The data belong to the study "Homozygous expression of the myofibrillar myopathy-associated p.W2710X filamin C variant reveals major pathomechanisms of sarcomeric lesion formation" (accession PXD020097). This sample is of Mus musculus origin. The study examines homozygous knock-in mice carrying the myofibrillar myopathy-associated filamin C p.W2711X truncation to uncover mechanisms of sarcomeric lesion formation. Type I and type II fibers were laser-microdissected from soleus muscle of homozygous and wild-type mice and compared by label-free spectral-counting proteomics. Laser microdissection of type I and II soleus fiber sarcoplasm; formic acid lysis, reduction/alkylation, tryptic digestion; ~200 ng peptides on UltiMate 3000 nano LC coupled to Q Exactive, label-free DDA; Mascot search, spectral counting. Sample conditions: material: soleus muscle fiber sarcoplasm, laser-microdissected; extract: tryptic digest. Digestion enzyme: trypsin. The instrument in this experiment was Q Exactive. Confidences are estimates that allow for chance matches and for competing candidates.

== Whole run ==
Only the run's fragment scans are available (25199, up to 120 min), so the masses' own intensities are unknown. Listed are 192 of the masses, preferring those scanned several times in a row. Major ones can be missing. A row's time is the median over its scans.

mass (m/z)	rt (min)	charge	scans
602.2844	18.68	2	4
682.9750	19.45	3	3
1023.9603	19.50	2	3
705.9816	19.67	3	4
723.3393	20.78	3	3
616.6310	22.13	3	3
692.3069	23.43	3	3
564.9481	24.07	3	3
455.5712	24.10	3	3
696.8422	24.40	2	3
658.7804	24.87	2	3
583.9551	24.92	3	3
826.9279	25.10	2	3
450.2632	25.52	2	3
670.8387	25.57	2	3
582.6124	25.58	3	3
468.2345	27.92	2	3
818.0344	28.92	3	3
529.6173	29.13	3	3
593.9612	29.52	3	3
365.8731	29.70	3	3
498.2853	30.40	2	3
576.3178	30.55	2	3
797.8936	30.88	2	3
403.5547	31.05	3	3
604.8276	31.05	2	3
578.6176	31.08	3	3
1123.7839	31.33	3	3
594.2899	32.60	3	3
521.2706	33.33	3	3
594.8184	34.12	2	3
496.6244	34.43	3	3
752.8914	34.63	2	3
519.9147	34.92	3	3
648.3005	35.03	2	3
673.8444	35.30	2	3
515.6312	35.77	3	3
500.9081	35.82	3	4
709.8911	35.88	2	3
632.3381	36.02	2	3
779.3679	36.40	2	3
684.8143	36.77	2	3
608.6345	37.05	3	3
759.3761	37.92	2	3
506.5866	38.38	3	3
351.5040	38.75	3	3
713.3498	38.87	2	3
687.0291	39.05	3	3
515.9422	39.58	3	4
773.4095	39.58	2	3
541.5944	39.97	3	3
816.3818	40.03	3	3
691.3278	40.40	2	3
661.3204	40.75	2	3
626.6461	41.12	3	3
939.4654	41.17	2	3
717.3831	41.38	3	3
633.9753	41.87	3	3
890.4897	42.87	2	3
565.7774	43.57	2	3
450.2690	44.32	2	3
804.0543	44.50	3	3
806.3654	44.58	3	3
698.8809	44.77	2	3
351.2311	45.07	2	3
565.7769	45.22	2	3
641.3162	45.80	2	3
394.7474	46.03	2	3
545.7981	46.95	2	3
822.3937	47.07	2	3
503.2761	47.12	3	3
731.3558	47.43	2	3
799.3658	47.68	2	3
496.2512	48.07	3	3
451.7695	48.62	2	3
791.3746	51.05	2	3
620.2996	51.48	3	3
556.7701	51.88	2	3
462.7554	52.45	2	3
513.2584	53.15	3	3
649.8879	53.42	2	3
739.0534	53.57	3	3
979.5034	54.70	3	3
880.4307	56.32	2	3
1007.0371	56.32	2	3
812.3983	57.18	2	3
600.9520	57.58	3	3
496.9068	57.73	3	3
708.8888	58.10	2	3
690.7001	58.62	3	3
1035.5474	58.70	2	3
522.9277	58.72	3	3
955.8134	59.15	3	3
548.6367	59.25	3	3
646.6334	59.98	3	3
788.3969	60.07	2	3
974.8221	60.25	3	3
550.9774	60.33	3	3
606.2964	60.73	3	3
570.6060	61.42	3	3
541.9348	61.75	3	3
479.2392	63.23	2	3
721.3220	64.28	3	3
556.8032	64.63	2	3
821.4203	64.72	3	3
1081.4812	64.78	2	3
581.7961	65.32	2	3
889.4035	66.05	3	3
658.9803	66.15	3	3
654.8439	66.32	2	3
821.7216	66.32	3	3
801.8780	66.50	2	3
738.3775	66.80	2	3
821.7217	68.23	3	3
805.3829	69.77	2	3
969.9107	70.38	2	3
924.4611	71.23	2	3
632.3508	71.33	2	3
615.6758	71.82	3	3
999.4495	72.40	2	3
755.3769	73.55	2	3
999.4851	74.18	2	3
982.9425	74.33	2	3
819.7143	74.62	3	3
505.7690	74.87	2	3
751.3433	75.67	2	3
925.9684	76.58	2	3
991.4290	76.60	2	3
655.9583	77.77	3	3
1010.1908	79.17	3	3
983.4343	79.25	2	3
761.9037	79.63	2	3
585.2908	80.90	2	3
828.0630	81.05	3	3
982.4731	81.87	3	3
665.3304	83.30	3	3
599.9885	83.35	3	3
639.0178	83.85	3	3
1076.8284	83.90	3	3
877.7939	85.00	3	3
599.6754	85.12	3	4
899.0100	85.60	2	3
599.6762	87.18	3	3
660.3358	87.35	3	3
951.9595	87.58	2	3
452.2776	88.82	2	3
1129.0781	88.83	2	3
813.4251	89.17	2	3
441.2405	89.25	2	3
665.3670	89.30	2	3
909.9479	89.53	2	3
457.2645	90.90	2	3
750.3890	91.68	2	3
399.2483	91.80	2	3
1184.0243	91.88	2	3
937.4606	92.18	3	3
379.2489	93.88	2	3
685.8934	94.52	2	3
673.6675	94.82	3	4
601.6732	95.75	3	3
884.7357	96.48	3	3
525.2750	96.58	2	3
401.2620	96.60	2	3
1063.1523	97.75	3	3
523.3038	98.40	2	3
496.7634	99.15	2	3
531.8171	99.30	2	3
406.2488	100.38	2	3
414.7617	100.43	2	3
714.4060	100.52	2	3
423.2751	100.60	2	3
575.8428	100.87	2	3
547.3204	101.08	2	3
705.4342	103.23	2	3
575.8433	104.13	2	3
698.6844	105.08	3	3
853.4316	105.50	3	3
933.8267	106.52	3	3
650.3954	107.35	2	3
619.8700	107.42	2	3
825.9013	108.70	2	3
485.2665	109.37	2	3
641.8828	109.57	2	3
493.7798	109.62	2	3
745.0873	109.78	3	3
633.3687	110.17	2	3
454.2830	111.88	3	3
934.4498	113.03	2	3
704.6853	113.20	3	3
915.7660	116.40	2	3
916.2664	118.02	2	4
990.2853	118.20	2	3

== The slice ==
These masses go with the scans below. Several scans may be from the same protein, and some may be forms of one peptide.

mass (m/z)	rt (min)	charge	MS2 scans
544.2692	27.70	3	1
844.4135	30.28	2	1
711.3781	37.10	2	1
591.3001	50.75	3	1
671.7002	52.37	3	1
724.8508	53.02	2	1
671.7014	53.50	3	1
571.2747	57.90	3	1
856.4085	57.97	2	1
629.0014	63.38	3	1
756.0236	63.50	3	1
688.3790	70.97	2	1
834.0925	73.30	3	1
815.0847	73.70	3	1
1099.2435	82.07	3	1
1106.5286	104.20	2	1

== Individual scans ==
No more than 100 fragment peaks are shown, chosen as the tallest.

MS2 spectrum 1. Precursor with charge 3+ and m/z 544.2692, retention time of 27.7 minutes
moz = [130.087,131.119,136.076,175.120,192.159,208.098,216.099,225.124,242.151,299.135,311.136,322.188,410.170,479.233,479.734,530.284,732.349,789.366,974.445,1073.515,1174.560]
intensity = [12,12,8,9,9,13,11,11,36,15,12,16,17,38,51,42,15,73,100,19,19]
Sequence: IQSQTVGQGSDAHFR - 99%
Protein: Titin (Ttn, A2ASS6)
Interpreted peaks:
175.12: y1
322.19: y2
530.28: y4
732.35: y6
789.37: y7
974.45: y9
1073.52: y10
1174.56: y11
242.15: b2
225.12: b2-NH3
216.10: int. QS

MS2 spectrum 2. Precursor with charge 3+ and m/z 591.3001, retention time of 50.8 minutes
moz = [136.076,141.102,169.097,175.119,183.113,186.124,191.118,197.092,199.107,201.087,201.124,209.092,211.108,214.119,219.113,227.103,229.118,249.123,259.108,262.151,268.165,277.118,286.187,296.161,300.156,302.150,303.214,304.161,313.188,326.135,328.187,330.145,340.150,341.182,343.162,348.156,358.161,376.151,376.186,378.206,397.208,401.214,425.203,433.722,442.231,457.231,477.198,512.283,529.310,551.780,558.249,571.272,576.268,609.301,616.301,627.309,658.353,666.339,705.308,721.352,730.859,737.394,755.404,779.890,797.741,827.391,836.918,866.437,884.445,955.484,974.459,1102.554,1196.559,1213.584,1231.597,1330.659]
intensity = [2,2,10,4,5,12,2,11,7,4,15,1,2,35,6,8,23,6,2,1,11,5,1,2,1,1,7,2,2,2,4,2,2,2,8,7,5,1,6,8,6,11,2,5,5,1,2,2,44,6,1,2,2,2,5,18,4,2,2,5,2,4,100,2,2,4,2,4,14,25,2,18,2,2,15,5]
Sequence: VNVEVEFAEPEPERK - 99%
Protein: Titin (Ttn, A2ASS6)
Interpreted peaks:
303.21: y2
529.31: y4
658.35: y5
755.40: y6
378.21: y6^2
884.45: y7
955.48: y8
1102.55: y9
551.78: y9^2
1231.60: y10
616.30: y10^2
1330.66: y11
779.89: y13^2
836.92: y14^2
214.12: b2
313.19: b3
442.23: b4
286.19: y2-NH3
512.28: y4-NH3
737.39: y6-H2O
866.44: y7-H2O
433.72: y7-H2O^2
1213.58: y10-H2O
721.35: y12-H2O^2
197.09: b2-NH3
296.16: b3-NH3
425.20: b4-NH3
186.12: a2
191.12: int. FA-CO
199.11: int. EP-CO
201.09: int. AE
201.12: int. VE-CO
209.09: int. EP-H2O
211.11: int. VE-H2O
219.11: int. FA
227.10: int. EP
229.12: int. VE
249.12: int. EF-CO
259.11: int. EF-H2O
277.12: int. EF
328.19: int. VEV
330.15: int. EFA-H2O
340.15: int. EVE-H2O
343.16: int. NVE
348.16: int. EFA
358.16: int. EVE
376.19: int. VEF
457.23: int. VEVE
477.20: int. EFAE
609.30: int. PEPER

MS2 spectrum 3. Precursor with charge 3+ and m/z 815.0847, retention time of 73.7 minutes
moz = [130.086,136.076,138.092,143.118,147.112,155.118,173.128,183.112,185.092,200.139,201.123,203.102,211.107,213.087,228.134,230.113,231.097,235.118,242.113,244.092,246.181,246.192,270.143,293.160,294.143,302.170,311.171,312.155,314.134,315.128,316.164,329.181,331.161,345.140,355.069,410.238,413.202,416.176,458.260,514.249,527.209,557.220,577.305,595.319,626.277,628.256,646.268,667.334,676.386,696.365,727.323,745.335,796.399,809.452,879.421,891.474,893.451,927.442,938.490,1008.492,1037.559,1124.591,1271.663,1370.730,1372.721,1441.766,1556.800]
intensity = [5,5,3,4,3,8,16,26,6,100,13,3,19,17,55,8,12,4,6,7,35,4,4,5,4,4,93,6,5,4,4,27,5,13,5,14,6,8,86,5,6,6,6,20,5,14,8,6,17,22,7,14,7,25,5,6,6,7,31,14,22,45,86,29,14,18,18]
Sequence: NLTVTETQDAVFSVELTHPDVK - 99%
Protein: Titin (Ttn, A2ASS6)
Interpreted peaks:
147.11: y1
246.18: y2
458.26: y4
595.32: y5
696.37: y6
809.45: y7
938.49: y8
1037.56: y9
1124.59: y10
1271.66: y11
1370.73: y12
1441.77: y13
1556.80: y14
893.45: y16^2
1008.49: y18^2
228.13: b2
329.18: b3
130.09: y1-NH3
577.31: y5-H2O
211.11: b2-NH3
311.17: b3-H2O
312.16: b3-NH3
410.24: b4-H2O
200.14: a2
173.13: int. TV-CO
183.11: int. TV-H2O
185.09: int. PD-CO
201.12: int. TV
203.10: int. TE-CO
213.09: int. PD
230.11: int. TQ
231.10: int. TE
235.12: int. HP
244.09: int. QD
302.17: int. TVT
315.13: int. QDA
345.14: int. TQD
416.18: int. TQDA

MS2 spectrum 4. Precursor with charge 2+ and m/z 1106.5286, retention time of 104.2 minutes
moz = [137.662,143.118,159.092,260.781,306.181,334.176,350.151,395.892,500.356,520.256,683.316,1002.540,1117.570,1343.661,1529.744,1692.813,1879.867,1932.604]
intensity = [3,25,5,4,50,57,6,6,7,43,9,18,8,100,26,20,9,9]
Sequence: (cam)-IYWYWPEDNVC(cam)ELVIR - 40%
Protein: Titin (Ttn, A2ASS6), if the peptide is right
Interpreted peaks:
500.36: y4
1002.54: y8
1117.57: y9
1343.66: y11
1529.74: y12
1692.81: y13
334.18: b2
520.26: b3
683.32: b4
143.12: a1
306.18: a2
350.15: int. YW
159.09: Imm-W

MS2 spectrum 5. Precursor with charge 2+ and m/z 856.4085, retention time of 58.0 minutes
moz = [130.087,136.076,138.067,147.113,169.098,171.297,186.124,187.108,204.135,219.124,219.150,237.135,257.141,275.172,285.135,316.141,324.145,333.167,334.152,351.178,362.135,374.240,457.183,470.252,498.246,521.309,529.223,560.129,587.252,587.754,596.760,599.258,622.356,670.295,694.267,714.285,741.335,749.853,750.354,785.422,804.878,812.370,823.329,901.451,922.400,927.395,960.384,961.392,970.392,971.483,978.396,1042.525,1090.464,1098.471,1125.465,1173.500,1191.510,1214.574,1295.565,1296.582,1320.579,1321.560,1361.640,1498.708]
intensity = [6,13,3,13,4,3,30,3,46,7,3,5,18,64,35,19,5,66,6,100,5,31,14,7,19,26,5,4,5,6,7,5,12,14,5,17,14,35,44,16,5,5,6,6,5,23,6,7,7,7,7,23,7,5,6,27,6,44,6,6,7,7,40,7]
Sequence: NVHFGDAADYTFVAGK - 99%
Protein: Titin (Ttn, A2ASS6)
Interpreted peaks:
147.11: y1
204.14: y2
275.17: y3
374.24: y4
521.31: y5
622.36: y6
785.42: y7
971.48: y9
1042.53: y10
1214.57: y12
1361.64: y13
1498.71: y14
749.85: y14^2
351.18: b3
498.25: b4
670.30: b6
741.34: b7
812.37: b8
927.40: b9
1090.46: b10
1191.51: b11
130.09: y1-NH3
187.11: y2-NH3
333.17: b3-H2O
334.15: b3-NH3
1173.50: b11-H2O
587.25: b11-H2O^2
1320.58: b12-H2O
1321.56: b12-NH3
186.12: a2
470.25: a4
237.14: int. VH
257.14: int. HF-CO
285.14: int. HF
457.18: int. HFGD
136.08: Imm-Y
587.75: b11-H2O^2 M+1
750.35: y14^2 M+1

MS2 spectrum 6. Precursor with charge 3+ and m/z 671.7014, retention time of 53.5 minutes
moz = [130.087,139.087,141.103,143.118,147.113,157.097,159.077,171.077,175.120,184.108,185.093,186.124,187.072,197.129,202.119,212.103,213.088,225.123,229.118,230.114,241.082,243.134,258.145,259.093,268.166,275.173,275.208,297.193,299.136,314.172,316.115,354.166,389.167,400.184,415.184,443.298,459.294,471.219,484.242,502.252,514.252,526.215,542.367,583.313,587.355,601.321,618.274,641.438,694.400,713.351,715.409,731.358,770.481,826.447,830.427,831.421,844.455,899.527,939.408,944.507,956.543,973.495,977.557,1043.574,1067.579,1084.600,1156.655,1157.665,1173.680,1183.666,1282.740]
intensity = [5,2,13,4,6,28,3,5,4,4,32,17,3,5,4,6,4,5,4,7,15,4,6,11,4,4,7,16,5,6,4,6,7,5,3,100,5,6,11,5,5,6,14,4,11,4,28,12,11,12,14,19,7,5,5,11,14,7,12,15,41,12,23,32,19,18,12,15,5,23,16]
Sequence: (cam)-ATSTAELVVQGEEVVPAKK - 75%
Protein: Titin (Ttn, A2ASS6), if the peptide is right
Interpreted peaks:
147.11: y1
275.21: y2
443.30: y4
542.37: y5
641.44: y6
770.48: y7
899.53: y8
956.54: y9
1084.60: y10
1183.67: y11
1282.74: y12
230.11: b2
618.27: b6
731.36: b7
830.43: b8
130.09: y1-NH3
1067.58: y10-NH3
212.10: b2-H2O
299.14: b3-H2O
400.18: b4-H2O
471.22: b5-H2O
713.35: b7-H2O
202.12: a2
159.08: int. GE-CO
187.07: int. GE
197.13: int. VP
225.12: int. EL-H2O
229.12: int. EV
241.08: int. EE-H2O
243.13: int. EL
259.09: int. EE
268.17: int. VPA
297.19: int. PAK
314.17: int. AEL
316.12: int. GEE
389.17: int. STAE
415.18: int. GEEV

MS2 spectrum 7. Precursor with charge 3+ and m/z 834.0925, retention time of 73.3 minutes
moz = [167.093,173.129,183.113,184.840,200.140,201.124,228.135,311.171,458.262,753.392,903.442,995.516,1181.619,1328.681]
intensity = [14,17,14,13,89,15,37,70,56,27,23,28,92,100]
Sequence: NLTVTETQDAVFSVELTH(cam)PDVK - 40%
Protein: Titin (Ttn, A2ASS6), if the peptide is right
Interpreted peaks:
458.26: y4
753.39: y6
995.52: y8
1181.62: y10
1328.68: y11
228.14: b2
311.17: b3-H2O
200.14: a2
173.13: int. TV-CO
183.11: int. TV-H2O
201.12: int. TV

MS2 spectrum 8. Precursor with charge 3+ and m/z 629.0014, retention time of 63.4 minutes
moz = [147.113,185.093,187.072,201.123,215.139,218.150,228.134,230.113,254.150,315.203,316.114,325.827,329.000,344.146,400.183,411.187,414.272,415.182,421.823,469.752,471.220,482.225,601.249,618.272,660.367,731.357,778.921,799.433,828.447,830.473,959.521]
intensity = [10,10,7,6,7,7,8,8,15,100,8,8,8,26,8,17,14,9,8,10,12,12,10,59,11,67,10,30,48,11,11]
Sequence: (cam)-ATSTAELVVQGEEVVPAK - 40%
Protein: Titin (Ttn, A2ASS6), if the peptide is right
Interpreted peaks:
147.11: y1
218.15: y2
315.20: y3
414.27: y4
828.45: y8
230.11: b2
618.27: b6
731.36: b7
201.12: y2-NH3
469.75: y9-H2O^2
400.18: b4-H2O
471.22: b5-H2O
187.07: int. GE
228.13: int. VQ
316.11: int. GEE
415.18: int. GEEV

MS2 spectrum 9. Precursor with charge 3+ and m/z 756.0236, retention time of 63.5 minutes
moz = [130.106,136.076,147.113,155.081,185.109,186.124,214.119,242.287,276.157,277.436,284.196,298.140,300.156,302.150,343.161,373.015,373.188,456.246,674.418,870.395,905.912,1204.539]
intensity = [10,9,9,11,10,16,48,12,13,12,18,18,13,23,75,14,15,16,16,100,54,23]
Sequence: (cam)-VGEIAPGFAYSEYEKEYEK - 40%
Protein: Titin (Ttn, A2ASS6), if the peptide is right
Interpreted peaks:
147.11: y1
276.16: y2
1204.54: y9
870.40: y14^2
905.91: y15^2
214.12: b2
343.16: b3
456.25: b4
186.12: a2
155.08: int. PG
300.16: int. GEI
302.15: int. PGF
373.19: int. APGF
136.08: Imm-Y

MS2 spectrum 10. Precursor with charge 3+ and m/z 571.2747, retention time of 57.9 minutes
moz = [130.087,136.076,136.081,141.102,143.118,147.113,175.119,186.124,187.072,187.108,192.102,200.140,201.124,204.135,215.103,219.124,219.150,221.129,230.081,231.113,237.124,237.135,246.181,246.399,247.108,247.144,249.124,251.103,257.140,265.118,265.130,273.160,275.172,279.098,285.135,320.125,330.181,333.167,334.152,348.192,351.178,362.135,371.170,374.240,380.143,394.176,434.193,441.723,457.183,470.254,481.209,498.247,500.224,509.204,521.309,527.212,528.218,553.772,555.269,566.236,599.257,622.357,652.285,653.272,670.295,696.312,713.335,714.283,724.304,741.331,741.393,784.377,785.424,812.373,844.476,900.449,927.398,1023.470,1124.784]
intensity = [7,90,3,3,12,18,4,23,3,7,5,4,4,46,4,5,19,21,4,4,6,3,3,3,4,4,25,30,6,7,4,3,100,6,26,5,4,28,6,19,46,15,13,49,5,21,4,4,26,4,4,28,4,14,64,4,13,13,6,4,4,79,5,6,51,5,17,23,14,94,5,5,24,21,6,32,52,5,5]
The same neutral mass as scan 5, at another charge and at about the same time. Recurring here: scan 5's b9, y1, y2, y3, y4, y5, y6 and y7.
Sequence: NVHFGDAADYTFVAGK - 99%
Protein: Titin (Ttn, A2ASS6)
Interpreted peaks:
147.11: y1
204.14: y2
275.17: y3
374.24: y4
521.31: y5
622.36: y6
785.42: y7
900.45: y8
351.18: b3
498.25: b4
555.27: b5
670.30: b6
741.33: b7
371.17: b7^2
812.37: b8
927.40: b9
130.09: y1-NH3
187.11: y2-NH3
441.72: y8-H2O^2
333.17: b3-H2O
334.15: b3-NH3
652.29: b6-H2O
653.27: b6-NH3
724.30: b7-NH3
186.12: a2
470.25: a4
713.34: a7
784.38: a8
187.07: int. DA
219.15: int. FV-CO
221.13: int. TF-CO
231.11: int. TF-H2O
237.12: int. YT-CO
237.14: int. VH
247.11: int. YT-H2O
247.14: int. FV
249.12: int. TF
251.10: int. DY-CO
257.14: int. HF-CO
265.12: int. YT
279.10: int. DY
285.14: int. HF
320.13: int. FGD
330.18: int. TFV-H2O
348.19: int. TFV
362.14: int. DYT-H2O
380.14: int. DYT
457.18: int. HFGD
527.21: int. DYTF
136.08: Imm-Y

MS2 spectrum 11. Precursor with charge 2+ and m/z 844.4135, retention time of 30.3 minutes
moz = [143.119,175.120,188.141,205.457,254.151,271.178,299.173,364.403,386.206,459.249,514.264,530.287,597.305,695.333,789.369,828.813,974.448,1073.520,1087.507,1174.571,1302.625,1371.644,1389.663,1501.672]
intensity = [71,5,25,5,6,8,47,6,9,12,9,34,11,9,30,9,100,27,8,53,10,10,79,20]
Relative to scan 1, this peptide measures about 57.03 Da heavier. The peaks in common include scan 1's y1, y4, y7, y9, y10 and y11. Shifted by that mass: that scan's b2 to 299.17.
Sequence: (cam)-IQSQTVGQGSDAHFR - 55%
Protein: Titin (Ttn, A2ASS6), if the peptide is right
Interpreted peaks:
175.12: y1
459.25: y3
530.29: y4
789.37: y7
974.45: y9
1073.52: y10
1174.57: y11
1302.63: y12
1389.66: y13
695.33: y13^2
299.17: b2
386.21: b3
514.26: b4
1371.64: y13-H2O
597.31: b5-H2O
143.12: a1
271.18: a2

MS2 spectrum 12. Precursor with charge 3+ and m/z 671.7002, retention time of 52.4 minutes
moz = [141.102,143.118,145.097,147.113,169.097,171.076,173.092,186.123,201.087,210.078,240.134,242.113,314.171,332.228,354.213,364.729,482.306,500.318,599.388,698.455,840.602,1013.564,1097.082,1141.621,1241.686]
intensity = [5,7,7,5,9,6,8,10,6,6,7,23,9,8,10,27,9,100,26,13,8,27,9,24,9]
Sequence: ATSTAELVVQGEEVVPAK(cam)K - 40%
Protein: Titin (Ttn, A2ASS6), if the peptide is right
Interpreted peaks:
147.11: y1
332.23: y2
500.32: y4
599.39: y5
698.46: y6
1013.56: y9
1141.62: y10
173.09: b2
482.31: y4-H2O
242.11: b3-H2O
145.10: a2
141.10: int. PA-CO
169.10: int. PA
201.09: int. AE
314.17: int. AEL
354.21: int. PAK(cam)

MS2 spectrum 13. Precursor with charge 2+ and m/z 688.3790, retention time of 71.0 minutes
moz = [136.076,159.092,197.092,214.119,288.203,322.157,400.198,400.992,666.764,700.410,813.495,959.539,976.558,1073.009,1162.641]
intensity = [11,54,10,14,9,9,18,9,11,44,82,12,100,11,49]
Sequence: VNWYLNGQLIR - 99%
Protein: Titin (Ttn, A2ASS6)
Interpreted peaks:
288.20: y2
700.41: y6
813.50: y7
976.56: y8
1162.64: y9
214.12: b2
400.20: b3
959.54: y8-NH3
197.09: b2-NH3
136.08: Imm-Y
159.09: Imm-W

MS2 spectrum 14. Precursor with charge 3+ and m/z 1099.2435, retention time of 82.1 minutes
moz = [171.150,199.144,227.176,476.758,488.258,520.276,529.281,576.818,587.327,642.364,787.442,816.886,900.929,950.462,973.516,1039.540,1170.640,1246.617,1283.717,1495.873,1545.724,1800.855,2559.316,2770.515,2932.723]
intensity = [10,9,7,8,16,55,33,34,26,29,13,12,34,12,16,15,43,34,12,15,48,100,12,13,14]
Sequence: VVIKEDGTQSLIIVPASPSDSGEWTVVAQNR - 90%
Protein: Titin (Ttn, A2ASS6)
Interpreted peaks:
488.26: y4
587.33: y5
787.44: y7
973.52: y8
1246.62: y11
1545.72: y14
816.89: y15^2
1800.86: y17
900.93: y17^2
950.46: y18^2
199.14: b2
529.28: b10^2
1170.64: b11
1283.72: b12
642.36: b12^2
1495.87: b14
476.76: b9-H2O^2
1039.54: b10-H2O
520.28: b10-H2O^2
576.82: b11-H2O^2
171.15: a2
227.18: int. LI

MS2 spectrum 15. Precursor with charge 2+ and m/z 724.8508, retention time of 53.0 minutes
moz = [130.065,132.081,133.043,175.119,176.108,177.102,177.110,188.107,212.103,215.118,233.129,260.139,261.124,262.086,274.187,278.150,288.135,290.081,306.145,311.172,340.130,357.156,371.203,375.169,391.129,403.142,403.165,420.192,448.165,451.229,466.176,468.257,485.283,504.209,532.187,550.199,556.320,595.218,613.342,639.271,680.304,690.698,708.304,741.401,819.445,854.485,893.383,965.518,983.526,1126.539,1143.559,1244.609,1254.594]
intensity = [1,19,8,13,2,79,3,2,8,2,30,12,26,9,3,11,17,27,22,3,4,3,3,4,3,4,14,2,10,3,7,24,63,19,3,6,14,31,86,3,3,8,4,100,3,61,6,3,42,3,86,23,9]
Sequence: (cam)-FTC(cam)EIQGAPNVR - 85%
Protein: Titin (Ttn, A2ASS6)
Interpreted peaks:
175.12: y1
274.19: y2
485.28: y4
556.32: y5
613.34: y6
741.40: y7
371.20: y7^2
854.49: y8
983.53: y9
1143.56: y10
1244.61: y11
306.15: b2
466.18: b3
595.22: b4
708.30: b5
893.38: b7
468.26: y4-NH3
965.52: y9-H2O
1126.54: y10-NH3
288.14: b2-H2O
448.17: b3-H2O
177.10: a1
278.15: a2
680.30: a5
212.10: int. PN
262.09: int. TC(cam)
290.08: int. C(cam)E
311.17: int. PNV
391.13: int. TC(cam)E
403.17: int. C(cam)EI
504.21: int. TC(cam)EI
133.04: Imm-C(cam)

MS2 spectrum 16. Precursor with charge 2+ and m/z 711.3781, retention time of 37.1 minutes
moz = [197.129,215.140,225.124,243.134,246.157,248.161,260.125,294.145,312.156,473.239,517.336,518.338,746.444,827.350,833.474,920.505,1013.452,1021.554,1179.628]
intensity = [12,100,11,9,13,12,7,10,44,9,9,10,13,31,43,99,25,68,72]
Sequence: ELSATSSTQK(fo)ITK - 90%
Protein: Titin (Ttn, A2ASS6)
Interpreted peaks:
248.16: y2
517.34: y4
746.44: y6
833.47: y7
920.51: y8
1021.55: y9
1179.63: y11
243.13: b2
225.12: b2-H2O
312.16: b3-H2O
215.14: a2
260.13: int. SAT
473.24: int. STQK(fo)

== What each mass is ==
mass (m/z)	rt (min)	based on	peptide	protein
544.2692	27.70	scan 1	IQSQTVGQGSDAHFR	Ttn
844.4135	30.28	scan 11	(cam)-IQSQTVGQGSDAHFR (uncertain)	Ttn, if the peptide is right
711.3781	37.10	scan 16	ELSATSSTQK(fo)ITK	Ttn
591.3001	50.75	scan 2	VNVEVEFAEPEPERK	Ttn
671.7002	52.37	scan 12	ATSTAELVVQGEEVVPAK(cam)K (only a guess)	Ttn, if the peptide is right
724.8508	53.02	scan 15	(cam)-FTC(cam)EIQGAPNVR	Ttn
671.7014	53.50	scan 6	(cam)-ATSTAELVVQGEEVVPAKK (uncertain)	Ttn, if the peptide is right
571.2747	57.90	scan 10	NVHFGDAADYTFVAGK	Ttn
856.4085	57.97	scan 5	NVHFGDAADYTFVAGK	Ttn
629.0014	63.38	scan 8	(cam)-ATSTAELVVQGEEVVPAK (only a guess)	Ttn, if the peptide is right
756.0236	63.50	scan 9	(cam)-VGEIAPGFAYSEYEKEYEK (only a guess)	Ttn, if the peptide is right
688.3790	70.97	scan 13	VNWYLNGQLIR	Ttn
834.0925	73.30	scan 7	NLTVTETQDAVFSVELTH(cam)PDVK (only a guess)	Ttn, if the peptide is right
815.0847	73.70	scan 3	NLTVTETQDAVFSVELTHPDVK	Ttn
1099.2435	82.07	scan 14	VVIKEDGTQSLIIVPASPSDSGEWTVVAQNR	Ttn
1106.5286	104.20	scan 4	(cam)-IYWYWPEDNVC(cam)ELVIR (only a guess)	Ttn, if the peptide is right

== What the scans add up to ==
- Scans 1, 2, 3, 5, 10, 13, 14, 15 and 16: 8 peptides of Titin (Ttn, A2ASS6). These scans cover residues 846-858, 1511-1541, 1651-1665, 1878-1888, 2090-2104, 2721-2742, 3035-3050 and 4363-4374 of its 35213 residues. Scans 4, 6, 7, 8, 9, 11 and 12 may belong here too.